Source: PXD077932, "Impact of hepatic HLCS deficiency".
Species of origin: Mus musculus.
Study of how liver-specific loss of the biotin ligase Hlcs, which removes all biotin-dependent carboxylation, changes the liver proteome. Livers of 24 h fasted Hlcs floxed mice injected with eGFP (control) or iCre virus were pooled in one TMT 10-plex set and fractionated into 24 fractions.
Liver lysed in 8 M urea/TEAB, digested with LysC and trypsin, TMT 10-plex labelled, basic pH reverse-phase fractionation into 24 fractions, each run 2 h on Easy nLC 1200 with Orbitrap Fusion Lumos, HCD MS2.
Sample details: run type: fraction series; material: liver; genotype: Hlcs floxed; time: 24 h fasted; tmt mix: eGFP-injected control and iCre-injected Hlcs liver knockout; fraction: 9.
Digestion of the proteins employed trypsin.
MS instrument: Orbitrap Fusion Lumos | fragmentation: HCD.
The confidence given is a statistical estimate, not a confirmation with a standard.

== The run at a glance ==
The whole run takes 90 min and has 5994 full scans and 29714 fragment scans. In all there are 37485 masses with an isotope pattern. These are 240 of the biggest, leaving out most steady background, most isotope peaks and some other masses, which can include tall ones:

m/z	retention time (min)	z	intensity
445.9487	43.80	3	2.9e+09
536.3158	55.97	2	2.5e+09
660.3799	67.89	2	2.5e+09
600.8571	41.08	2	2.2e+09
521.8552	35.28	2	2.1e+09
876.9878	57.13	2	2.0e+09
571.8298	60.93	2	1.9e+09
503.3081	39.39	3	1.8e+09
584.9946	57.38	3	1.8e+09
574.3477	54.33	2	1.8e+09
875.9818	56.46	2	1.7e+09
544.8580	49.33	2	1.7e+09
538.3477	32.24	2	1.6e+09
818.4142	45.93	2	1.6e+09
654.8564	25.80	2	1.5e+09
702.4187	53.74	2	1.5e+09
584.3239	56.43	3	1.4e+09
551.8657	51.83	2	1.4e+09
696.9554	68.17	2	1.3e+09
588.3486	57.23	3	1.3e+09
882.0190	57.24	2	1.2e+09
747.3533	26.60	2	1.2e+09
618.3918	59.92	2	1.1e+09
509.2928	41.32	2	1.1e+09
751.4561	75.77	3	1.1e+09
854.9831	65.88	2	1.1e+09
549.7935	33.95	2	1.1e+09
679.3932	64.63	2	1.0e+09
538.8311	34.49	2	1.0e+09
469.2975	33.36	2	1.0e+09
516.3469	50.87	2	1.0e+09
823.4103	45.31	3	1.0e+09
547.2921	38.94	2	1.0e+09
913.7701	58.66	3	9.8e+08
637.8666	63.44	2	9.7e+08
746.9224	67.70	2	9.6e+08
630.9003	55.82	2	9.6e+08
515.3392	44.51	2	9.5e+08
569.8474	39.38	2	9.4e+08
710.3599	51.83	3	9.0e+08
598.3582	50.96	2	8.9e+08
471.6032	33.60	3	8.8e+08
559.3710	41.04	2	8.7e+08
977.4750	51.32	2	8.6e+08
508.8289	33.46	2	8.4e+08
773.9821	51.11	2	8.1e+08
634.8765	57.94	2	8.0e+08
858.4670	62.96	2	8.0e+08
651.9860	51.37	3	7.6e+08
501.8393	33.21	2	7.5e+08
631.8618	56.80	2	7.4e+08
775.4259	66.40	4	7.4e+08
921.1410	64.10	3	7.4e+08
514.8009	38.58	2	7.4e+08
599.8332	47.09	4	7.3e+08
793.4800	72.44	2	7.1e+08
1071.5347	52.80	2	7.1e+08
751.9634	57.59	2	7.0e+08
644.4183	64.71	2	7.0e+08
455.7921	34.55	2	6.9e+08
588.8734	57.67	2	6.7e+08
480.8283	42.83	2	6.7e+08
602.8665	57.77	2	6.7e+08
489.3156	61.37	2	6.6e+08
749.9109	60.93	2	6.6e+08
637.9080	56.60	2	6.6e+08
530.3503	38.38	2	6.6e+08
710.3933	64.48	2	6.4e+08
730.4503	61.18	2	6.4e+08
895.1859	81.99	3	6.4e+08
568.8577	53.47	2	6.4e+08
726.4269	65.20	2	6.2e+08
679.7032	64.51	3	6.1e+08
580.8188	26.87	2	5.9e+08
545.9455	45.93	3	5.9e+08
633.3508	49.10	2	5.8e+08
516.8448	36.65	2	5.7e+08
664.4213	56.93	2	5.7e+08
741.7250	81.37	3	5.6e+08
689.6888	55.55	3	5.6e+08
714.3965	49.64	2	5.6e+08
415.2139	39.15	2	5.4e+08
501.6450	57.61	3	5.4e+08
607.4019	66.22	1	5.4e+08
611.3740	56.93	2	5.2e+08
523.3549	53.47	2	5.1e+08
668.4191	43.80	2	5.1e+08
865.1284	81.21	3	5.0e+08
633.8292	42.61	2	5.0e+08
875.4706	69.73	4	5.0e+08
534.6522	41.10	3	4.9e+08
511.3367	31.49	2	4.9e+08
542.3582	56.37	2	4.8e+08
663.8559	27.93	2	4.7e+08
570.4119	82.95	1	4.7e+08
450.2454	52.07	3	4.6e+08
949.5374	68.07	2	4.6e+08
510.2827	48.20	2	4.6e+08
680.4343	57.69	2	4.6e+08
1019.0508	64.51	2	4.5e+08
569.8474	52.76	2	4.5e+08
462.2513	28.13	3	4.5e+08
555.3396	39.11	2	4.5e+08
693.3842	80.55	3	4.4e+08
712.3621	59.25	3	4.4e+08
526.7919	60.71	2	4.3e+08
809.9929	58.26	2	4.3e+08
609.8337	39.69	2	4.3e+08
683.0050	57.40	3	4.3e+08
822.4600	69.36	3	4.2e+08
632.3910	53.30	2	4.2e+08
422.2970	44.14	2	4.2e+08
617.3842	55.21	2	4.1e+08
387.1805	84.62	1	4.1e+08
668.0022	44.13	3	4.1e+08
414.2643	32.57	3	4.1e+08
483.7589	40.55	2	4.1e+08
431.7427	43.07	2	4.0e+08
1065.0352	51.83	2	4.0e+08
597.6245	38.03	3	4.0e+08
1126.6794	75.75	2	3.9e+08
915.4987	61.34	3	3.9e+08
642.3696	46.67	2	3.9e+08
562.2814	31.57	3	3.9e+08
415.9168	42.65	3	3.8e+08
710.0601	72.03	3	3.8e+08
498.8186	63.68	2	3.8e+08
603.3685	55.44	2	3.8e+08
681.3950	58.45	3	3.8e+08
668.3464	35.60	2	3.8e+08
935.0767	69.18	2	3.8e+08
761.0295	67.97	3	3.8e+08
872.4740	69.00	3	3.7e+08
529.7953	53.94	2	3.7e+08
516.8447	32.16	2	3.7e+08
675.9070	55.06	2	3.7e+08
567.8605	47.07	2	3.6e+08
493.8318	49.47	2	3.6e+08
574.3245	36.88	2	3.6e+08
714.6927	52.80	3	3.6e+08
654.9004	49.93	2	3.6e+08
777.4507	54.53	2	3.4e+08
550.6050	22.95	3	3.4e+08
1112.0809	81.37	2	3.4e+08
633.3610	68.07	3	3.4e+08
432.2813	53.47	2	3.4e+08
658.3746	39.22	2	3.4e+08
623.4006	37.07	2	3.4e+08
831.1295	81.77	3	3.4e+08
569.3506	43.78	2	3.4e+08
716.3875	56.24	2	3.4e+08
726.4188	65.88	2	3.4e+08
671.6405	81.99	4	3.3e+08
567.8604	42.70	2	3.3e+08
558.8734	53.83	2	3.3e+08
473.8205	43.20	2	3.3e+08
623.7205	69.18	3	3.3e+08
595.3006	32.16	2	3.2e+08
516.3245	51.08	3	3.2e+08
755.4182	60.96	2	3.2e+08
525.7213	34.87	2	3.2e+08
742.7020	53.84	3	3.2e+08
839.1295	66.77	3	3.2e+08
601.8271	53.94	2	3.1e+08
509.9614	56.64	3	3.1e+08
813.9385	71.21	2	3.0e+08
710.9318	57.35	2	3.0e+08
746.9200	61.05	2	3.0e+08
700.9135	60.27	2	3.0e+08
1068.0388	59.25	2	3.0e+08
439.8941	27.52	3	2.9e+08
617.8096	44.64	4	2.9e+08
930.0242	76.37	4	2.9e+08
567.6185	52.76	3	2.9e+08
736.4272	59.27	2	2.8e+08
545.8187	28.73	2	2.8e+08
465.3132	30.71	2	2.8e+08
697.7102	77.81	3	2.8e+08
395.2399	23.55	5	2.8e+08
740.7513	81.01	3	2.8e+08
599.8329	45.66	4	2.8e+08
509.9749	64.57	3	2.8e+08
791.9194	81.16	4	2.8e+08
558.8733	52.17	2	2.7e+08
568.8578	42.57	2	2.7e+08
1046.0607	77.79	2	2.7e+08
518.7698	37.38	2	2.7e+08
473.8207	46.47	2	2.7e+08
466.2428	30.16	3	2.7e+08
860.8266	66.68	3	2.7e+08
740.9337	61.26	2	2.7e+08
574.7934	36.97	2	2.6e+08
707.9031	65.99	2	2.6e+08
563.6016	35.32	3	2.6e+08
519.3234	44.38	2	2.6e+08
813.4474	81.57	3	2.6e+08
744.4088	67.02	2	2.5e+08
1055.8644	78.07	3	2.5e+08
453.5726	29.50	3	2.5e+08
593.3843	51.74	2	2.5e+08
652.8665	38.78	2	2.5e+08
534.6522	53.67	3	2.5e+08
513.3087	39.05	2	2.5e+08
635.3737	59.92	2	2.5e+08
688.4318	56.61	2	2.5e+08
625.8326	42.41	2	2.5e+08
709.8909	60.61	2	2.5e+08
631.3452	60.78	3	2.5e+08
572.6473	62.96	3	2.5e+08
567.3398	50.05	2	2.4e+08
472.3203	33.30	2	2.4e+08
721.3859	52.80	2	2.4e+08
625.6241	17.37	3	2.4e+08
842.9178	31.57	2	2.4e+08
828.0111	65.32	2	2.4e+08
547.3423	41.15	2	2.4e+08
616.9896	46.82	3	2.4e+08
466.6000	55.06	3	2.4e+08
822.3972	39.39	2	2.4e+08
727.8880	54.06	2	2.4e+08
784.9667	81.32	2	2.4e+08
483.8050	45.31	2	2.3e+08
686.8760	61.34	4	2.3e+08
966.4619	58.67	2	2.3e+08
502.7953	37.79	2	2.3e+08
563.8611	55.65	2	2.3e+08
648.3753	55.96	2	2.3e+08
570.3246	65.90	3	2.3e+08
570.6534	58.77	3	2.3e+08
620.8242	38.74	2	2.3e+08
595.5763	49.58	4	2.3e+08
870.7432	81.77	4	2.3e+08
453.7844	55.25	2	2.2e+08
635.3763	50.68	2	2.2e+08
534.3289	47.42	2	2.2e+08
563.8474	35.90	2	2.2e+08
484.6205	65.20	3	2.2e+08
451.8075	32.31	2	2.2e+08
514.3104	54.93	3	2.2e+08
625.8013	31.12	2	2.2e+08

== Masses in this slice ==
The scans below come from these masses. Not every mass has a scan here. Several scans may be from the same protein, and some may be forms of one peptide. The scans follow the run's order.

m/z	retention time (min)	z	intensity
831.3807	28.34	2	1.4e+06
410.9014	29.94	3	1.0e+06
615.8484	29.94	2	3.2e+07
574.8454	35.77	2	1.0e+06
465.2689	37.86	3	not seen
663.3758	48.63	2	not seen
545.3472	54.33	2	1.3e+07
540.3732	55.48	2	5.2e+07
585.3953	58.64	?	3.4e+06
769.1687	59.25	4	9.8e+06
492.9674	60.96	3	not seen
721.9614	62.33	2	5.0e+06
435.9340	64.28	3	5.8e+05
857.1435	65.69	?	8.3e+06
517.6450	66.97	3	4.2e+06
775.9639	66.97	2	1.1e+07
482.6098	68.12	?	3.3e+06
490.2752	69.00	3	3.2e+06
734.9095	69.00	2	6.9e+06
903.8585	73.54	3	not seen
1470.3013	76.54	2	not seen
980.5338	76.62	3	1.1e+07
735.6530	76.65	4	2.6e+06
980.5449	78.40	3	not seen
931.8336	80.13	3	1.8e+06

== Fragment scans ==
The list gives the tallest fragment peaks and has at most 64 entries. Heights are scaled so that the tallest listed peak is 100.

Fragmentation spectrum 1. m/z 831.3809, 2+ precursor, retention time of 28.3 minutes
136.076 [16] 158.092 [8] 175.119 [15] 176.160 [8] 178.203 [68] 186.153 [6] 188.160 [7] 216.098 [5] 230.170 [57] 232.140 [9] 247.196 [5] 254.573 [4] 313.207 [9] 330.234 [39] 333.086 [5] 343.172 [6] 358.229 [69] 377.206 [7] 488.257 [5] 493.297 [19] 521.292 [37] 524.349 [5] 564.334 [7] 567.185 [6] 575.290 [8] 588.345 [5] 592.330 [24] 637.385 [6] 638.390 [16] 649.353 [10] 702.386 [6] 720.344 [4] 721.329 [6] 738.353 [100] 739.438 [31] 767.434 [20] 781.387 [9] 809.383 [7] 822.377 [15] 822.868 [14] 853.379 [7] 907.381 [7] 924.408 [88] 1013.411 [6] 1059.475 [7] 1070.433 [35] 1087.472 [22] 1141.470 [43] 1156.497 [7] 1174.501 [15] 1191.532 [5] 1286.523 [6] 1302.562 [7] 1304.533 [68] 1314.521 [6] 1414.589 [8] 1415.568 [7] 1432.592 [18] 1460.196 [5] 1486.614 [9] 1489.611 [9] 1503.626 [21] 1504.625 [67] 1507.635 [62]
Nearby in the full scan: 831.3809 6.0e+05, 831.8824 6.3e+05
Peptide matches:
1) (tmt)-QYAGC(cam)DYSQQGR (confidence 99%)
Annotation:
136.08 immonium Y
158.09 y1-NH3
175.12 y1
216.10 SQ internal
230.17 cleaved tag
232.14 y2
330.23 a1
333.09 GC(cam)D internal
343.17 y3-NH3
358.23 b1
488.26 y4
493.30 a2
521.29 b2
564.33 a3
575.29 y5
592.33 b3
649.35 b4
720.34 y6-H2O
721.33 y6-NH3
738.35 y6
781.39 a5
809.38 b5
822.38 precursor-H2O++
822.87 precursor-NH3++
853.38 y7
907.38 b6-NH3
924.41 b6
1013.41 y8
1059.48 a7
1070.43 y9
1087.47 b7
1141.47 y10
1156.50 b8-H2O
1174.50 b8
1286.52 y11-H2O
1302.56 b9
1304.53 y11

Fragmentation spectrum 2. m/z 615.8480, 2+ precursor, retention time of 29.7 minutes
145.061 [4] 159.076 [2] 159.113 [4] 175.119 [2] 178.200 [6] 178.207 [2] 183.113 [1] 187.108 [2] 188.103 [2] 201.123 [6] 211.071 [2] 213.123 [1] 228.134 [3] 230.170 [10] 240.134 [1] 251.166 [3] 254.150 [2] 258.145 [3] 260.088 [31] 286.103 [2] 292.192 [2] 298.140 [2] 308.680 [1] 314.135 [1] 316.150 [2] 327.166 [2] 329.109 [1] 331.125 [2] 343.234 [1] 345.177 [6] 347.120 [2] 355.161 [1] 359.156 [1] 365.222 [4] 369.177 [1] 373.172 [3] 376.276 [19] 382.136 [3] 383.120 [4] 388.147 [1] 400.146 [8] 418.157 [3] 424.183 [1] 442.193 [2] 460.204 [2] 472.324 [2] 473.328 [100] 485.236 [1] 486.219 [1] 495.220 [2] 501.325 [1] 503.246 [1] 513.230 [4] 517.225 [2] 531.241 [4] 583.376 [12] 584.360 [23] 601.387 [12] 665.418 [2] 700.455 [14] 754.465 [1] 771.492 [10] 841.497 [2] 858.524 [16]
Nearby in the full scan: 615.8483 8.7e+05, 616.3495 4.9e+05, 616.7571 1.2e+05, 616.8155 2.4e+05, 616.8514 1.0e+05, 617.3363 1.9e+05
Peptide matches:
1) SGDISAVQPK(tmt) (confidence 99%)
Annotation:
145.06 b2
159.08 SA internal
183.11 IS-H2O internal
201.12 IS internal
228.13 VQ internal
230.17 cleaved tag
240.13 SAV-H2O internal
258.15 SAV internal
260.09 b3
298.14 DIS-H2O internal
316.15 DIS internal
345.18 a4
355.16 b4-H2O
373.17 b4
376.28 y1
442.19 b5-H2O
460.20 b5
473.33 y2
503.25 a6
513.23 b6-H2O
531.24 b6
583.38 y3-H2O
584.36 y3-NH3
601.39 y3
700.46 y4
754.47 y5-NH3
771.49 y5
841.50 y6-NH3
858.52 y6

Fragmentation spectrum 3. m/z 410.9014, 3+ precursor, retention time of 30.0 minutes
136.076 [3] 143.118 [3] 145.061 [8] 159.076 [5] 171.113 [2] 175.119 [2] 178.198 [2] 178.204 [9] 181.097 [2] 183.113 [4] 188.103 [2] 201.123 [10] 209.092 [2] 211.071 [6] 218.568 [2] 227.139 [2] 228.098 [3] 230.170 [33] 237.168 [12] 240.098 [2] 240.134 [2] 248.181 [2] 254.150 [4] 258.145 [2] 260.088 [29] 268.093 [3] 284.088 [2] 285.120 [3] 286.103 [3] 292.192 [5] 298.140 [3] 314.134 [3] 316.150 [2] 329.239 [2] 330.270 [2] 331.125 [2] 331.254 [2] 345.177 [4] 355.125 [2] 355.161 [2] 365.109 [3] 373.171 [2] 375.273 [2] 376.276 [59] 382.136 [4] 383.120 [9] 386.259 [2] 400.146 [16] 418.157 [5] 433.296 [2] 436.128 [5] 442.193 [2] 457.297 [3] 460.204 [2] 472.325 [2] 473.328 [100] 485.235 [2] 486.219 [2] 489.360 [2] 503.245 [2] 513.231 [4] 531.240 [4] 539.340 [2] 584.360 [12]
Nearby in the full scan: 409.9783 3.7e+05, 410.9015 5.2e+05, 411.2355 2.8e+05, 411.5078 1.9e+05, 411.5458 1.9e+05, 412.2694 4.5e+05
The same neutral mass as scan 2, in a different charge state and at about the same time. The peaks in common include scan 2's b2, b3, b4, b5, b6, y1 and y2.
Peptide matches:
1) SGDISAVQPK(tmt) (confidence 99%)
Annotation:
143.12 AV-CO internal
145.06 b2
159.08 SA internal
171.11 AV internal
183.11 IS-H2O internal
201.12 IS internal
230.17 cleaved tag
237.17 y2++
240.13 SAV-H2O internal
258.15 SAV internal
260.09 b3
298.14 DIS-H2O internal
316.15 DIS internal
345.18 a4
355.16 b4-H2O
373.17 b4
376.28 y1
442.19 b5-H2O
460.20 b5
473.33 y2
503.25 a6
513.23 b6-H2O
531.24 b6
584.36 y3-NH3

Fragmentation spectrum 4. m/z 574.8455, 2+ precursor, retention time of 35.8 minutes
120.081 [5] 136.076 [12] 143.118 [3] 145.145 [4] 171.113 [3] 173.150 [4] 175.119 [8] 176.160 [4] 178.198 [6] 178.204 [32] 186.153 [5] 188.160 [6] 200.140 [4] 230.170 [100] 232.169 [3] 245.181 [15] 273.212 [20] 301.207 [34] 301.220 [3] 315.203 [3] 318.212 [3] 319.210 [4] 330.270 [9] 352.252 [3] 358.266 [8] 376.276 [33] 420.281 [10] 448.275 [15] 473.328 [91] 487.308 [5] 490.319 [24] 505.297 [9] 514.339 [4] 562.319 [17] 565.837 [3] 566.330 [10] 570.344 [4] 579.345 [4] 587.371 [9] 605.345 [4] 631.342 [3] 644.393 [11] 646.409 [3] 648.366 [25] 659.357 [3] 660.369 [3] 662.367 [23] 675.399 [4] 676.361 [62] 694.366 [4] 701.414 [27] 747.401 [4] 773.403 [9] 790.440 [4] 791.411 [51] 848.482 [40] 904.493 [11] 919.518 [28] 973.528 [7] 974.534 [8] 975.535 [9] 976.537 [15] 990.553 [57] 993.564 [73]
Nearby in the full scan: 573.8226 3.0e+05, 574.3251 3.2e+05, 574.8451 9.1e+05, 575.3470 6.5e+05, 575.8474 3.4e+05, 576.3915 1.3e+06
Peptide matches:
1) (tmt)-AFGGNPK(tmt) (confidence 99%)
Annotation:
120.08 immonium F
230.17 cleaved tag
273.21 a1
301.21 b1
358.27 y1-H2O
376.28 y1
420.28 a2
448.28 b2
473.33 y2
505.30 b3
562.32 b4
565.84 precursor-H2O++
566.33 precursor-NH3++
570.34 y3-NH3
587.37 y3
644.39 y4
648.37 a5
676.36 b5
701.41 y5
848.48 y6

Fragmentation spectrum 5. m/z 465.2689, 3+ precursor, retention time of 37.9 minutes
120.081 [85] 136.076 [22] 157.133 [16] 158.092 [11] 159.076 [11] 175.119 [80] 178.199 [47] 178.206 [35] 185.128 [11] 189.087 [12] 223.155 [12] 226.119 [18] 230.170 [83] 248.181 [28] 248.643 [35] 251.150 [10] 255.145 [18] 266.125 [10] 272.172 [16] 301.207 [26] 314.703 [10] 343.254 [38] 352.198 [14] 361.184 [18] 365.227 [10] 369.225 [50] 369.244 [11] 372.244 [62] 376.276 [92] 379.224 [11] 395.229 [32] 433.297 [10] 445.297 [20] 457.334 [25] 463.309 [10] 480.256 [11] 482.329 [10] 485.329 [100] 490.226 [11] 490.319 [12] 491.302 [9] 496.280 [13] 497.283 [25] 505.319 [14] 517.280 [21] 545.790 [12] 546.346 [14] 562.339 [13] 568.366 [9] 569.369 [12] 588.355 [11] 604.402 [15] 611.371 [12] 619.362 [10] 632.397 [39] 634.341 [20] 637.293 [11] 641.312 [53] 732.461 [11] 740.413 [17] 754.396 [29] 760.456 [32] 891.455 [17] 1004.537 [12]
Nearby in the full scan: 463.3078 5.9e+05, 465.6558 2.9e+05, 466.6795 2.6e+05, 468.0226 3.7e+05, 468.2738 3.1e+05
Peptide matches:
1) (tmt)-AALFQHQPPR (confidence 99%)
Annotation:
120.08 immonium F
158.09 y1-NH3
175.12 y1
230.17 cleaved tag
255.15 y2-NH3
272.17 y2
301.21 b1
352.20 y3-NH3
369.23 y3
372.24 b2
457.33 a3
480.26 y4-NH3
485.33 b3
497.28 y4
604.40 a4
632.40 b4
634.34 y5
732.46 a5
760.46 b5

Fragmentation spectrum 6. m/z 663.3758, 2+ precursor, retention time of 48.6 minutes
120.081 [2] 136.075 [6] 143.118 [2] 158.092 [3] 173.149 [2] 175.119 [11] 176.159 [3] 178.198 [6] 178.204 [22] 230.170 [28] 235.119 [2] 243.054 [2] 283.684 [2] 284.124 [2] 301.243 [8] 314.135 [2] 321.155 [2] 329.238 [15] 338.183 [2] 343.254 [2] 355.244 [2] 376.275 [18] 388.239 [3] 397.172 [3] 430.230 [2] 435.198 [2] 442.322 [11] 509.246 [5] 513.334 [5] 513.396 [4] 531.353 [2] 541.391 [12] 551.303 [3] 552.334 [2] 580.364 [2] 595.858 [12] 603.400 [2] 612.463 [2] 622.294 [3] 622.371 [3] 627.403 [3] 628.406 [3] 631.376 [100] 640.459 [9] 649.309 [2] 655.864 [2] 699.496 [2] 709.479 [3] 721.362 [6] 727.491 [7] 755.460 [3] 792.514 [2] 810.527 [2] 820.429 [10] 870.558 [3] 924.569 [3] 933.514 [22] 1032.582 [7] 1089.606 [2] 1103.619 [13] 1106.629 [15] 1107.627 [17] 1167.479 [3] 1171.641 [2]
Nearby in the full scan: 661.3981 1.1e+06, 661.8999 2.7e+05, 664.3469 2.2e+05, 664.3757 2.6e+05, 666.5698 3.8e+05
Peptide matches:
1) (tmt)-VIVVSM(ox)NYR (confidence 99%)
Annotation:
136.08 immonium Y
158.09 y1-NH3
175.12 y1
230.17 cleaved tag
301.24 a1
321.16 y2-NH3
329.24 b1
338.18 y2
435.20 y3-NH3
442.32 b2
513.40 a3
541.39 b3
612.46 a4
622.29 y5-CH4SO
631.38 precursor-CH4SO++
640.46 b4
699.50 a5
709.48 b5-H2O
721.36 y6-CH4SO
727.49 b5
810.53 b6-CH4SO
820.43 y7-CH4SO
924.57 b7-CH4SO
933.51 y8-CH4SO

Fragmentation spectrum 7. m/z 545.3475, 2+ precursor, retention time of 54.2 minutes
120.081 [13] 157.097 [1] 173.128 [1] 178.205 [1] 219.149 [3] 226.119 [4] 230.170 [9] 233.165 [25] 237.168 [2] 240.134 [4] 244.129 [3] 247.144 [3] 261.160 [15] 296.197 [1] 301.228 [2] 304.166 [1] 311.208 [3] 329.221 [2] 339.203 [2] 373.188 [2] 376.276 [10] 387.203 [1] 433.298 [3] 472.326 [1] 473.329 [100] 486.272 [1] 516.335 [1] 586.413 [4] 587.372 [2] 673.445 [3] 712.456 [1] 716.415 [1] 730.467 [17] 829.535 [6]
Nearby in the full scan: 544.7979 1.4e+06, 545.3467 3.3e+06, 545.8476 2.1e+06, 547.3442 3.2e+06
Peptide matches:
1) LFVGSIPK(tmt) (confidence 99%)
Annotation:
120.08 immonium F
157.10 VG internal
219.15 FV-CO internal
226.12 VGS-H2O internal
230.17 cleaved tag
233.17 a2
244.13 VGS internal
247.14 FV internal
261.16 b2
304.17 FVG internal
376.28 y1
473.33 y2
486.27 b5-H2O
586.41 y3
673.45 y4
712.46 y5-H2O
730.47 y5
829.54 y6

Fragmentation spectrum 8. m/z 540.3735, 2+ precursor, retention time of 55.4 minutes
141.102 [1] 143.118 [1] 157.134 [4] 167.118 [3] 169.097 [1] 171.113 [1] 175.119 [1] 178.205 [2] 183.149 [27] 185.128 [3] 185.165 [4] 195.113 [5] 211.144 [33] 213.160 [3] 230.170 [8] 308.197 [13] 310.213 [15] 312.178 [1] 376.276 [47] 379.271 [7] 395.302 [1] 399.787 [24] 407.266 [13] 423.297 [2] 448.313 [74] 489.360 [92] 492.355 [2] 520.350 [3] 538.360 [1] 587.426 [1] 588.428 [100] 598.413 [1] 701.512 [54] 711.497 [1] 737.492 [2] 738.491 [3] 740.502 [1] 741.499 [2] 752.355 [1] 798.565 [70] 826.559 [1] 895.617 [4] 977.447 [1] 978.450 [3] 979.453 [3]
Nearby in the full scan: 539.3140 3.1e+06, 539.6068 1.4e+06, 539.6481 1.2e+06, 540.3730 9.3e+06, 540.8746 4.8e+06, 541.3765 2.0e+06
Peptide matches:
1) LAPPLVIK(tmt) (confidence 99%)
Annotation:
141.10 AP-CO internal
157.13 a2
167.12 b2-H2O
169.10 AP internal
183.15 PL-CO internal
185.13 b2
185.17 LV-CO internal
195.11 PP internal
211.14 PL internal
213.16 LV internal
230.17 cleaved tag
308.20 PPL internal
310.21 PLV internal
376.28 y1
399.79 y5++
407.27 PPLV internal
423.30 PLVI internal
448.31 y6++
489.36 y2
520.35 PPLVI internal
588.43 y3
701.51 y4
798.57 y5
895.62 y6

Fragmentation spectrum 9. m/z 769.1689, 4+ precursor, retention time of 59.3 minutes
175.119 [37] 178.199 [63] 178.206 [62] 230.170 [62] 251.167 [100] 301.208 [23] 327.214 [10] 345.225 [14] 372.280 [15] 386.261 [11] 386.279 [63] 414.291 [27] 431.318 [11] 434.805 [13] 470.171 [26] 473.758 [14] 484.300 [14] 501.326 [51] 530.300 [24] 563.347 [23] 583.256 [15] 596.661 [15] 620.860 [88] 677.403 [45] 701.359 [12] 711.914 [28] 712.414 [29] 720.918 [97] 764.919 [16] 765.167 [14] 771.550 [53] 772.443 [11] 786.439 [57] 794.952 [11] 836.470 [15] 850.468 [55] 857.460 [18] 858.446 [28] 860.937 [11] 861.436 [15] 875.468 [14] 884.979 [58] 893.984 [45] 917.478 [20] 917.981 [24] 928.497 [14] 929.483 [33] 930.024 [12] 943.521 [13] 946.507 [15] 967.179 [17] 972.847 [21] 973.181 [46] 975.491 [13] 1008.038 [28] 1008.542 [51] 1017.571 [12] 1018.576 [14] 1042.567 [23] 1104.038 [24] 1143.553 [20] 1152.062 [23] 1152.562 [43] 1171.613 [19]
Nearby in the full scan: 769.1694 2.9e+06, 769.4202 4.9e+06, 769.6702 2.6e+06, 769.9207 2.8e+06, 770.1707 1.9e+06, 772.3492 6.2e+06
Peptide matches:
1) (tmt)-ALK(tmt)PPC(cam)DLSMQSVEIAGTTDGIRR (confidence 99%)
Annotation:
175.12 y1
230.17 cleaved tag
251.17 y4++
301.21 b1
327.21 GIR internal
386.28 b3++
414.29 b2
434.81 b4++
470.17 PPC(cam)D internal
473.76 y9++
484.30 y4-NH3
501.33 y4
530.30 y10++
563.35 b6++
583.26 PPC(cam)DL internal
620.86 b7++
677.40 b8++
711.91 b9-H2O++
712.41 b9-H2O++ M+1
720.92 b9++
764.92 precursor-NH3++++
765.17 precursor-NH3++++ M+1
771.55 b3
786.44 b10++
850.47 b11++
857.46 y8-H2O
858.45 y8-NH3
860.94 y16++
861.44 y16++ M+1
875.47 y8
884.98 b12-H2O++
893.98 b12++
917.48 y17++
917.98 y17++ M+1
928.50 y9-H2O
929.48 y9-NH3
943.52 b13++
946.51 y9
967.18 b23+++
1008.04 b14++
1008.54 b14++ M+1
1042.57 y10-NH3
1143.55 y21-NH3++
1152.06 y21++
1152.56 y21++ M+1
1171.61 y11-NH3

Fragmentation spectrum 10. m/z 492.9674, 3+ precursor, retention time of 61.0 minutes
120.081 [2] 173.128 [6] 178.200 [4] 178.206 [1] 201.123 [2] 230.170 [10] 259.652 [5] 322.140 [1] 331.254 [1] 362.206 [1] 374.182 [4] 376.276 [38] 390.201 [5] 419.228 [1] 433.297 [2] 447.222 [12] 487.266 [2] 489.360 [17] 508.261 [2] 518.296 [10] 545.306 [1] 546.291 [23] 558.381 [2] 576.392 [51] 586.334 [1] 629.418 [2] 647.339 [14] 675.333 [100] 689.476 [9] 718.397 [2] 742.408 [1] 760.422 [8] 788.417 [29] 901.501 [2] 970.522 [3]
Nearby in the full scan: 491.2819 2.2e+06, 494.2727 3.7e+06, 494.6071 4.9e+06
Peptide matches:
1) (tmt)-C(cam)GVEIISLK(tmt) (confidence 99%)
Annotation:
173.13 IS-CO internal
201.12 IS internal
230.17 cleaved tag
362.21 a1
376.28 y1
390.20 b1
419.23 a2
447.22 b2
489.36 y2
518.30 a3
546.29 b3
558.38 y3-H2O
576.39 y3
647.34 a4
675.33 b4
689.48 y4
760.42 a5
788.42 b5
901.50 b6
970.52 b7-H2O

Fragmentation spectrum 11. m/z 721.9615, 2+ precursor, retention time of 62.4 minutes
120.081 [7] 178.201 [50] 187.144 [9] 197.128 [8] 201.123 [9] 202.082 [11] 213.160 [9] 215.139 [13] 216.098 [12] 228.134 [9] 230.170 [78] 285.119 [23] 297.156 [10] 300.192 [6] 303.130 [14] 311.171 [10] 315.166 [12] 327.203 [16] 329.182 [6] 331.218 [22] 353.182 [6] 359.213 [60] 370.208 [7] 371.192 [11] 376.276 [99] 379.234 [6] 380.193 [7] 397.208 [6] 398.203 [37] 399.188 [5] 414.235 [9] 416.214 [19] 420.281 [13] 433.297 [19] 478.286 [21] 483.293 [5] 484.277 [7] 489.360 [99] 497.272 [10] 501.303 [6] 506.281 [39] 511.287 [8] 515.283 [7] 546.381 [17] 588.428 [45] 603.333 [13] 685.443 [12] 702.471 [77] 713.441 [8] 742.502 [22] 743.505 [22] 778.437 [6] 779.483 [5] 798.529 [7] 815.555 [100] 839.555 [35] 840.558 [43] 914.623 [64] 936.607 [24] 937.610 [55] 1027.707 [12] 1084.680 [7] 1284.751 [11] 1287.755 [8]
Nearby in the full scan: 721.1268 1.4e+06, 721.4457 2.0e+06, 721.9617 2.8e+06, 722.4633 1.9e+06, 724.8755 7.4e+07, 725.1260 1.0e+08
Peptide matches:
1) ITNSLVLNVIK(tmt) (confidence 99%)
Annotation:
187.14 a2
197.13 b2-H2O
201.12 SL internal
202.08 NS internal
213.16 LV internal
215.14 b2
216.10 TN internal
228.13 LN internal
230.17 cleaved tag
285.12 TNS-H2O internal
297.16 NSL-H2O internal
300.19 SLV internal
303.13 TNS internal
311.17 b3-H2O
315.17 NSL internal
327.20 VLN internal
329.18 b3
376.28 y1
398.20 b4-H2O
399.19 b4-NH3
414.24 NSLV internal
416.21 b4
489.36 y2
511.29 b5-H2O
588.43 y3
685.44 y4-NH3
702.47 y4
713.44 precursor-NH3++
798.53 y5-NH3
815.56 y5
914.62 y6
1027.71 y7

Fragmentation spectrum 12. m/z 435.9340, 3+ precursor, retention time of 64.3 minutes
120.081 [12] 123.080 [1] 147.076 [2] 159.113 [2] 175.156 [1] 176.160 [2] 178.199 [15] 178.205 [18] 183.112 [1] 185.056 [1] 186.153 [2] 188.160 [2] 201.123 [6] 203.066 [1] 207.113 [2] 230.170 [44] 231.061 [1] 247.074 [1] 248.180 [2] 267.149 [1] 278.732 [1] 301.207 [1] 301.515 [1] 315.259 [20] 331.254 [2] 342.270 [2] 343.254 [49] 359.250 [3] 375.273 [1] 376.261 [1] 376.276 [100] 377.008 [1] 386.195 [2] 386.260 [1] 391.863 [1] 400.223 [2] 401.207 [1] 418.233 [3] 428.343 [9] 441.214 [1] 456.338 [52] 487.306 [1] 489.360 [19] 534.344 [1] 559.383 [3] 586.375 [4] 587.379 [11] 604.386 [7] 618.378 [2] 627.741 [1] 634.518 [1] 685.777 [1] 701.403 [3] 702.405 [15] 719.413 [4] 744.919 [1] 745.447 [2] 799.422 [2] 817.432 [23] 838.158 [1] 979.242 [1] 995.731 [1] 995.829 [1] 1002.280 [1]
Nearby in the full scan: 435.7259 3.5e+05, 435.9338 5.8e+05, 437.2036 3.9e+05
Peptide matches:
1) (tmt)-LLMDDLK(tmt) (confidence 98%)
Annotation:
203.07 DD-CO internal
230.17 cleaved tag
231.06 DD internal
247.07 MD internal
315.26 a1
343.25 b1
359.25 y1-NH3
376.28 y1
428.34 a2
456.34 b2
489.36 y2
559.38 a3
586.38 y3-H2O
587.38 b3
604.39 y3
701.40 y4-H2O
702.41 b4
719.41 y4
799.42 b5-H2O
817.43 b5

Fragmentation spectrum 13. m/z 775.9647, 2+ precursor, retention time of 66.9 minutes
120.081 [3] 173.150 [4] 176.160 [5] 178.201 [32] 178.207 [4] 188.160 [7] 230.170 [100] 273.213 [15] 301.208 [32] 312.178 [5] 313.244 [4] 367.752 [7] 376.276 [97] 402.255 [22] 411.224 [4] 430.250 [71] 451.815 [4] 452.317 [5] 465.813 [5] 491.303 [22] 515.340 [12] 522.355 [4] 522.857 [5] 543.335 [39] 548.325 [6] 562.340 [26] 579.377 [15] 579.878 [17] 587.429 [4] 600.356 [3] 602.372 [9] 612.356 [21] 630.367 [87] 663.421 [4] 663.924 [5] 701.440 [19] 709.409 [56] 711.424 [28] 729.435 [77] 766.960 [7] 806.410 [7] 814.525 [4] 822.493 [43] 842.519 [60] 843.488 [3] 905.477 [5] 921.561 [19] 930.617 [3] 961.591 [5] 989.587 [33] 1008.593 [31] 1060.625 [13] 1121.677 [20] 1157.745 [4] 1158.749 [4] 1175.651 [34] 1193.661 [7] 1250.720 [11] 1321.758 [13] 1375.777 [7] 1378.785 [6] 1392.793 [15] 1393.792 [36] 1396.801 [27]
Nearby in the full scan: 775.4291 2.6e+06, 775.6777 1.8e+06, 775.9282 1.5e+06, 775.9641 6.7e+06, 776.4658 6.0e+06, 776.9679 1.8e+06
Peptide matches:
1) (tmt)-AELSVIFADK(tmt) (confidence 99%)
Annotation:
120.08 immonium F
230.17 cleaved tag
273.21 a1
301.21 b1
376.28 y1
402.26 a2
430.25 b2
491.30 y2
515.34 a3
543.34 b3
562.34 y3
602.37 a4
612.36 b4-H2O
630.37 b4
701.44 a5
709.41 y4
711.42 b5-H2O
729.44 b5
766.96 precursor-H2O++
814.53 a6
822.49 y5
842.52 b6
921.56 y6
961.59 a7
989.59 b7
1008.59 y7
1060.63 b8
1121.68 y8
1175.65 b9
1250.72 y9

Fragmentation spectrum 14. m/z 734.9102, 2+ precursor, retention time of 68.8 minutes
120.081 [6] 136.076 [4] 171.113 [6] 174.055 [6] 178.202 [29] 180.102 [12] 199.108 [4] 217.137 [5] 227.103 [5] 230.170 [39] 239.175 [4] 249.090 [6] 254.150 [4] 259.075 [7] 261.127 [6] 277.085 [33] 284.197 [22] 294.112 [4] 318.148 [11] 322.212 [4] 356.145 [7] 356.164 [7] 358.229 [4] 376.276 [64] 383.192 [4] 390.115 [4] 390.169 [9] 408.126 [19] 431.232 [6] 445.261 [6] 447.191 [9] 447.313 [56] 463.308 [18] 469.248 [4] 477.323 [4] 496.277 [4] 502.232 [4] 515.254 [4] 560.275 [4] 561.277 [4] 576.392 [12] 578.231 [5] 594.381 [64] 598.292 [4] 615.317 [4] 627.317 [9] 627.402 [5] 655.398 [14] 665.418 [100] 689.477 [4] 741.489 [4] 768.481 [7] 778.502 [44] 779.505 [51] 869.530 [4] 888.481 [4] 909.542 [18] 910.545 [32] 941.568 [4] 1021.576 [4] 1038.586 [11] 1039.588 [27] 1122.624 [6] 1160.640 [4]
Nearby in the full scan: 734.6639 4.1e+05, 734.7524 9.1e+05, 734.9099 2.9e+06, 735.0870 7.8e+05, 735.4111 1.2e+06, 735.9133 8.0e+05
Peptide matches:
1) LGLM(ox)EMIAFAK(tmt) (confidence 99%)
Annotation:
120.08 immonium F
171.11 b2
230.17 cleaved tag
249.09 M(ox)E-CO internal
259.08 M(ox)E-H2O internal
261.13 LM(ox) internal
277.09 M(ox)E internal
284.20 b3
318.15 GLM(ox) internal
376.28 y1
390.12 M(ox)EM-H2O internal
390.17 LM(ox)E internal
408.13 M(ox)EM internal
431.23 b4
447.19 GLM(ox)E internal
447.31 y2
496.28 b5-CH4SO
560.28 b5
594.38 y3
627.32 b6-CH4SO
665.42 y4
778.50 y5
909.54 y6
1038.59 y7

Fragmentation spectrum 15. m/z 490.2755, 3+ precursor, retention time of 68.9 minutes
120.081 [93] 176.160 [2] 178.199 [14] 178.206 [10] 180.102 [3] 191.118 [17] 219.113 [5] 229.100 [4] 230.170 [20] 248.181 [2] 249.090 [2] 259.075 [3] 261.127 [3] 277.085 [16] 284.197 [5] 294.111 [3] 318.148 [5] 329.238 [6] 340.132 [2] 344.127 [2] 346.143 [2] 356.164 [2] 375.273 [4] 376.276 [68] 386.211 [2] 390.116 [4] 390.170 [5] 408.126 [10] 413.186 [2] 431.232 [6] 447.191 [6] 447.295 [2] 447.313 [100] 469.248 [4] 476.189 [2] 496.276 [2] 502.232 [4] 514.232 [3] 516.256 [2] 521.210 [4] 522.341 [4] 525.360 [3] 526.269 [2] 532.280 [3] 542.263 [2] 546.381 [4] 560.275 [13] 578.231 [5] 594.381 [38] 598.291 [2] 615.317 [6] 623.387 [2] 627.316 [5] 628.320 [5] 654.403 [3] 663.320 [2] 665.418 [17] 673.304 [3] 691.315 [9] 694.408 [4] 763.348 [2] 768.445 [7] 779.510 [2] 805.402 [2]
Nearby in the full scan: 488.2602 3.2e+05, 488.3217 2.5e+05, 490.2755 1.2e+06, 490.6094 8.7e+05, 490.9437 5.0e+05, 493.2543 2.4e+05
Same neutral mass as scan 14, in a different charge state and at about the same time. Shared peaks include scan 14's b3, b4, b5, y1, y2, y3 and y4.
Peptide matches:
1) LGLM(ox)EMIAFAK(tmt) (confidence 98%)
Annotation:
120.08 immonium F
191.12 AF-CO internal
219.11 AF internal
230.17 cleaved tag
249.09 M(ox)E-CO internal
259.08 M(ox)E-H2O internal
261.13 LM(ox) internal
277.09 M(ox)E internal
284.20 b3
318.15 GLM(ox) internal
376.28 y1
390.12 M(ox)EM-H2O internal
390.17 LM(ox)E internal
408.13 M(ox)EM internal
431.23 b4
447.19 GLM(ox)E internal
447.31 y2
496.28 b5-CH4SO
521.21 LM(ox)EM internal
532.28 a5
542.26 b5-H2O
560.28 b5
594.38 y3
627.32 b6-CH4SO
663.32 a6
665.42 y4
673.30 b6-H2O
691.32 b6

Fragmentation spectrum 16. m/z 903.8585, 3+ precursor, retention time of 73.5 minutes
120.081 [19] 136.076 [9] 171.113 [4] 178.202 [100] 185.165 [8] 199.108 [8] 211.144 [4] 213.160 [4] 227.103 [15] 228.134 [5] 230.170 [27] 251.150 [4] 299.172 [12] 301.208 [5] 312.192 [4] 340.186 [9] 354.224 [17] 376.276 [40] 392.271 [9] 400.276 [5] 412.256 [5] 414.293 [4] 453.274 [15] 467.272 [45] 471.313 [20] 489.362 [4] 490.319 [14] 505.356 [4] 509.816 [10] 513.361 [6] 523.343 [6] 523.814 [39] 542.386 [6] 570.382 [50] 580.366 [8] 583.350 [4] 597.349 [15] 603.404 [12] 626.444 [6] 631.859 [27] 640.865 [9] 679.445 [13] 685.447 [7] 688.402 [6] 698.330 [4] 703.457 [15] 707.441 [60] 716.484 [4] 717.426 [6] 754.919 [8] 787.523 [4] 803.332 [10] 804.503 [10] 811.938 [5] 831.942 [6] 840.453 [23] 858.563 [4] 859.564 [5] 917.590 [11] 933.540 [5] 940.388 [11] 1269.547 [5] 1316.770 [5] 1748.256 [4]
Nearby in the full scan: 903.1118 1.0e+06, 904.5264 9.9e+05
Peptide matches:
1) (tmt)-GIAVHPELFSIDNGLLTP(ox)TLK(tmt) (confidence 70%)
Annotation:
120.08 immonium F
171.11 AV internal
199.11 PE-CO internal
227.10 PE internal
230.17 cleaved tag
340.19 PEL internal
354.22 b5++
376.28 y1
400.28 b2
467.27 b7++
471.31 b3
489.36 y2
523.81 b8++
542.39 a4
570.38 b4
597.35 b9++
631.86 b10-H2O++
640.87 b10++
679.45 a5
685.45 y4-H2O
688.40 b11-H2O++
703.46 y4
707.44 b5
754.92 b12++
811.94 b13++
831.94 b14-NH3++
840.45 b14++
917.59 y6
933.54 b7
1316.77 y10

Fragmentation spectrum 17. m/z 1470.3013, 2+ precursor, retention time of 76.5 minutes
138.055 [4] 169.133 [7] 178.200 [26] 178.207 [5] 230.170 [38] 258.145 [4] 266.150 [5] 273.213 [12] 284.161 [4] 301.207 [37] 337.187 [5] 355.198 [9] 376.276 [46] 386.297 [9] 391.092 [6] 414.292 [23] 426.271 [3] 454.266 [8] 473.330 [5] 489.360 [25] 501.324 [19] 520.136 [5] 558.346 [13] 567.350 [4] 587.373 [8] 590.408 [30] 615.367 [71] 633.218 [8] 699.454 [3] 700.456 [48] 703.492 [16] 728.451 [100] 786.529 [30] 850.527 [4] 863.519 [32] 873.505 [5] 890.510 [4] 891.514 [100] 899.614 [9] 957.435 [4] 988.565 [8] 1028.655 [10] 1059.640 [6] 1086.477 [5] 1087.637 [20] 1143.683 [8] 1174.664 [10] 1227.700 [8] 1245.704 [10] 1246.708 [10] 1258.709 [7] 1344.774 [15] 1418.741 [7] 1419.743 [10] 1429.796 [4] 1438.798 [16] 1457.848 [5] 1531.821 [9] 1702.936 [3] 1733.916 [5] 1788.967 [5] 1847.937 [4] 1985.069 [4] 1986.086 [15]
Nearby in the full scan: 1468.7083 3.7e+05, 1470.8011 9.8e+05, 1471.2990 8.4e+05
Peptide matches:
1) (tmt)-ALSGGLYPVSAVLC(cam)DDEIM(ox)LTIK(tmt) (confidence 99%)
Annotation:
230.17 cleaved tag
258.15 LSG internal
266.15 PVS-H2O internal
273.21 a1
284.16 PVS internal
301.21 b1
355.20 PVSA internal
376.28 y1
386.30 a2
391.09 C(cam)DD internal
414.29 b2
454.27 PVSAV internal
473.33 a3
489.36 y2
501.32 b3
520.14 C(cam)DDE internal
558.35 b4
567.35 PVSAVL internal
587.37 a5
590.41 y3
615.37 b5
700.46 a6
703.49 y4
728.45 b6
786.53 y5-CH4SO
850.53 y5
863.52 a7
873.51 b7-H2O
891.51 b7
899.61 y6-CH4SO
988.57 b8
1028.66 y7-CH4SO
1059.64 a9
1087.64 b9
1143.68 y8-CH4SO
1174.66 b10
1227.70 b11-H2O
1245.70 b11
1246.71 b11 M+1
1258.71 y9-CH4SO
1344.77 b12
1418.74 y10-CH4SO
1419.74 y10-CH4SO M+1
1457.85 b13
1531.82 y11-CH4SO
1788.97 y14-CH4SO
1847.94 b16

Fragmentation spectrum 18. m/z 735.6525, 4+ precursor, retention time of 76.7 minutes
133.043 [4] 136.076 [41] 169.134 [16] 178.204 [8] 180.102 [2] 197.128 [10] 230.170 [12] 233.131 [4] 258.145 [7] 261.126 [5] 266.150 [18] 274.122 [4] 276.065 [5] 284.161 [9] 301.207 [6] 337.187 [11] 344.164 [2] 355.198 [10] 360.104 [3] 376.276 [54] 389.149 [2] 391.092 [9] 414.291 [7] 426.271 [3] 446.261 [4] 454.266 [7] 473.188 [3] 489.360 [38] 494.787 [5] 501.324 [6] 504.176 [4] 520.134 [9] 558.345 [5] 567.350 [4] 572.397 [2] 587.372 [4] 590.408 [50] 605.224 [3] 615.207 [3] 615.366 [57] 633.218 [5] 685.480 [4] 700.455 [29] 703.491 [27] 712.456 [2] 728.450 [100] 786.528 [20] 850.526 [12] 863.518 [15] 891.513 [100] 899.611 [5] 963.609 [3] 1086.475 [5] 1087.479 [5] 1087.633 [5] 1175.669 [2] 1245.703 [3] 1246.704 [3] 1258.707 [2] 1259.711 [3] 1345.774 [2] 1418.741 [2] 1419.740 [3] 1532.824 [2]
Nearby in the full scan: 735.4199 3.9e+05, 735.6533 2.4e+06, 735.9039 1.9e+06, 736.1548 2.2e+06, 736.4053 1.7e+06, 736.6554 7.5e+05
Same neutral mass as scan 17, at another charge and at about the same time. Recurring here: that scan's b7, b9, b11, y1, y2, y3, y4 and y5.
Peptide matches:
1) (tmt)-ALSGGLYPVSAVLC(cam)DDEIM(ox)LTIK(tmt) (confidence 99%)
Annotation:
133.04 immonium C(cam)
136.08 immonium Y
169.13 PV-CO internal
197.13 PV internal
230.17 cleaved tag
233.13 IM(ox)-CO internal
258.15 LSG internal
261.13 IM(ox) internal
266.15 PVS-H2O internal
274.12 LC(cam) internal
276.07 C(cam)D internal
284.16 PVS internal
301.21 b1
355.20 PVSA internal
360.10 DDE internal
376.28 y1
389.15 LC(cam)D internal
391.09 C(cam)DD internal
414.29 b2
454.27 PVSAV internal
473.19 DDEI internal
489.36 y2
501.32 b3
504.18 LC(cam)DD internal
520.13 C(cam)DDE internal
558.35 b4
567.35 PVSAVL internal
572.40 y3-H2O
587.37 a5
590.41 y3
615.37 b5
685.48 y4-H2O
700.46 a6
703.49 y4
728.45 b6
786.53 y5-CH4SO
850.53 y5
863.52 a7
891.51 b7
899.61 y6-CH4SO
963.61 y6
1087.63 b9
1245.70 b11
1246.70 b11 M+1
1258.71 y9-CH4SO
1259.71 y9-CH4SO M+1
1418.74 y10-CH4SO
1419.74 y10-CH4SO M+1

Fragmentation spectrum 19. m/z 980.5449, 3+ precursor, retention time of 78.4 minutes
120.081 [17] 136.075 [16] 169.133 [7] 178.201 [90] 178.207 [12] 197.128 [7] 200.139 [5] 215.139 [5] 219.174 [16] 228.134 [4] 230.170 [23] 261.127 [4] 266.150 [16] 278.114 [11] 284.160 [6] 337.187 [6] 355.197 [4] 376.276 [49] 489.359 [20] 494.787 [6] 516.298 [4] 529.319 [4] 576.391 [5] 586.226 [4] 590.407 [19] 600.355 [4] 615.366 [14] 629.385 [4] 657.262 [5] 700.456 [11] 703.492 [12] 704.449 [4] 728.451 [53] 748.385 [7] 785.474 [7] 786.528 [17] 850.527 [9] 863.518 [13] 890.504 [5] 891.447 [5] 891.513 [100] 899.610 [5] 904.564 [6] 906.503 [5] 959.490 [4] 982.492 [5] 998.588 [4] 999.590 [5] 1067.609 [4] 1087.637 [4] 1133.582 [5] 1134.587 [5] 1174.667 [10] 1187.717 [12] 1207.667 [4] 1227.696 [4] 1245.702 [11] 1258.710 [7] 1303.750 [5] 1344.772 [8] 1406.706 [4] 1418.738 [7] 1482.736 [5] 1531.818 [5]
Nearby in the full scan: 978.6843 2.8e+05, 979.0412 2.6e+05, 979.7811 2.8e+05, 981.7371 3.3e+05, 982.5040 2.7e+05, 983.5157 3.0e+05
Same neutral mass as scan 17, at another charge, but 2 min later. The peaks in common include scan 17's b10, b11, b12, y1, y2, y3, y4 and y5.
Peptide matches:
1) (tmt)-ALSGGLYPVSAVLC(cam)DDEIM(ox)LTIK(tmt) (confidence 90%)
Annotation:
136.08 immonium Y
169.13 PV-CO internal
197.13 PV internal
215.14 LT internal
228.13 GGL internal
230.17 cleaved tag
261.13 IM(ox) internal
266.15 PVS-H2O internal
284.16 PVS internal
355.20 PVSA internal
376.28 y1
489.36 y2
590.41 y3
615.37 b5
700.46 a6
703.49 y4
728.45 b6
786.53 y5-CH4SO
850.53 y5
863.52 a7
891.51 b7
899.61 y6-CH4SO
1087.64 b9
1174.67 b10
1227.70 b11-H2O
1245.70 b11
1258.71 y9-CH4SO
1344.77 b12
1418.74 y10-CH4SO
1482.74 y10
1531.82 y11-CH4SO

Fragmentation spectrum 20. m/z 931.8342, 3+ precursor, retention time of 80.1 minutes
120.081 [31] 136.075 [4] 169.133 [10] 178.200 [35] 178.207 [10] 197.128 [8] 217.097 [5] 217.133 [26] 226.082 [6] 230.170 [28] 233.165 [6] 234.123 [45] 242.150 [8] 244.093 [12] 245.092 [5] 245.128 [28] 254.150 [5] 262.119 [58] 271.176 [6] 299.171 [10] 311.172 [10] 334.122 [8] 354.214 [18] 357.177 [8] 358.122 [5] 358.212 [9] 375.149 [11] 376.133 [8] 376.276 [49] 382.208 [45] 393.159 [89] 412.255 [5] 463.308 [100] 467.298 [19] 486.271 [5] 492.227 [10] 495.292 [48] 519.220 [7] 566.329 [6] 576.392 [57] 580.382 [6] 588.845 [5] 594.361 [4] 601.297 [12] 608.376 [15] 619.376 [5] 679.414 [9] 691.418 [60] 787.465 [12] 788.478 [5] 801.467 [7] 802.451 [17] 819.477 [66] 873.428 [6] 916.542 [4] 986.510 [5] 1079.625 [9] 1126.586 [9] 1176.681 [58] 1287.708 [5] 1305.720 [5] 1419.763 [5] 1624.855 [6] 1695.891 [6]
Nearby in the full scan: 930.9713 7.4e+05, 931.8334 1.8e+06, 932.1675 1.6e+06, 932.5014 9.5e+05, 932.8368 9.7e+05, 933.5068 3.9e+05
Peptide matches:
1) NFMVPVGGAIIAGFNEPFIQDISK(tmt) (confidence 99%)
Annotation:
120.08 immonium F
169.13 VP-CO internal
197.13 VP internal
217.13 PF-CO internal
226.08 NE-H2O internal
230.17 cleaved tag
234.12 a2
242.15 IQ internal
244.09 NE internal
245.09 b2-NH3
245.13 PF internal
254.15 PVG internal
262.12 b2
299.17 GGAI internal
311.17 PVGG internal
357.18 IQD internal
358.21 PFI internal
375.15 b3-H2O
376.13 b3-NH3
376.28 y1
382.21 PVGGA internal
393.16 b3
463.31 y2
486.27 PFIQ internal
492.23 b4
495.29 PVGGAI internal
576.39 y3
588.85 y8++
601.30 PFIQD internal
691.42 y4
801.47 y5-H2O
802.45 y5-NH3
819.48 y5
873.43 b9
986.51 b10
1079.63 y7
1176.68 y8
1287.71 y9-H2O
1305.72 y9
1419.76 y10

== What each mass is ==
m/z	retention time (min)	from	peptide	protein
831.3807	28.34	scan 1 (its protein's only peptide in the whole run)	(tmt)-QYAGC(cam)DYSQQGR	Yipf5 (rests on one peptide)
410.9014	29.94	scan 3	SGDISAVQPK(tmt)	Sepsecs
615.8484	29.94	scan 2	SGDISAVQPK(tmt)	Sepsecs
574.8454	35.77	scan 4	(tmt)-AFGGNPK(tmt)	Bche
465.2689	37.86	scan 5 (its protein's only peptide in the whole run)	(tmt)-AALFQHQPPR	Phkg2 (rests on one peptide)
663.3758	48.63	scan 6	(tmt)-VIVVSM(ox)NYR	Bche
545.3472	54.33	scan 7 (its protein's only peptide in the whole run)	LFVGSIPK(tmt)	Syncrip (rests on one peptide)
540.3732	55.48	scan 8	LAPPLVIK(tmt)	Oat
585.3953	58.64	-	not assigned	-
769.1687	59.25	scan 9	(tmt)-ALK(tmt)PPC(cam)DLSMQSVEIAGTTDGIRR	Acsl1
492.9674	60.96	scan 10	(tmt)-C(cam)GVEIISLK(tmt)	Acsl1
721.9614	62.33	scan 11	ITNSLVLNVIK(tmt)	Sepsecs
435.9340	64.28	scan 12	(tmt)-LLMDDLK(tmt)	Acsl1
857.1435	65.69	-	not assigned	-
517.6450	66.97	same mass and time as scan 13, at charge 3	(tmt)-AELSVIFADK(tmt)	Acsl1
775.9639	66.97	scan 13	(tmt)-AELSVIFADK(tmt)	Acsl1
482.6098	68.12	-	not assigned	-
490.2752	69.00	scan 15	LGLM(ox)EMIAFAK(tmt)	Gpd1 (or a close relative)
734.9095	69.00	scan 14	LGLM(ox)EMIAFAK(tmt)	Gpd1 (or a close relative)
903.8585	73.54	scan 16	(tmt)-GIAVHPELFSIDNGLLTP(ox)TLK(tmt) (uncertain)	Acsl1, if the peptide is right
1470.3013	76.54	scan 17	(tmt)-ALSGGLYPVSAVLC(cam)DDEIM(ox)LTIK(tmt)	Oat
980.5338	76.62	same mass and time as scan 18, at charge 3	(tmt)-ALSGGLYPVSAVLC(cam)DDEIM(ox)LTIK(tmt)	Oat
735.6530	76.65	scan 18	(tmt)-ALSGGLYPVSAVLC(cam)DDEIM(ox)LTIK(tmt)	Oat
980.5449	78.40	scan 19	(tmt)-ALSGGLYPVSAVLC(cam)DDEIM(ox)LTIK(tmt)	Oat
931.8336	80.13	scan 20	NFMVPVGGAIIAGFNEPFIQDISK(tmt)	Sepsecs

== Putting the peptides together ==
- Scans 2, 3, 11 and 20: 3 peptides of O-phosphoseryl-tRNA(Sec) selenium transferase (Sepsecs, Q6P6M7). These scans cover residues 98-107, 117-127 and 285-308 of its 504 residues.
- Scans 4 and 6: 2 peptides of Cholinesterase (Bche, Q03311). These scans cover residues 168-176 and 213-219 of its 603 residues.
- Scans 8, 17, 18 and 19: 2 peptides of Ornithine aminotransferase, mitochondrial (Oat, P29758). These scans cover residues 293-315 and 414-421 of its 439 residues.
- Scans 9, 10, 12 and 13: 4 peptides of Long-chain-fatty-acid--CoA ligase 1 (Acsl1, P41216). These scans cover residues 50-73, 194-203, 242-250 and 351-357 of its 699 residues. Scan 16 may belong here too.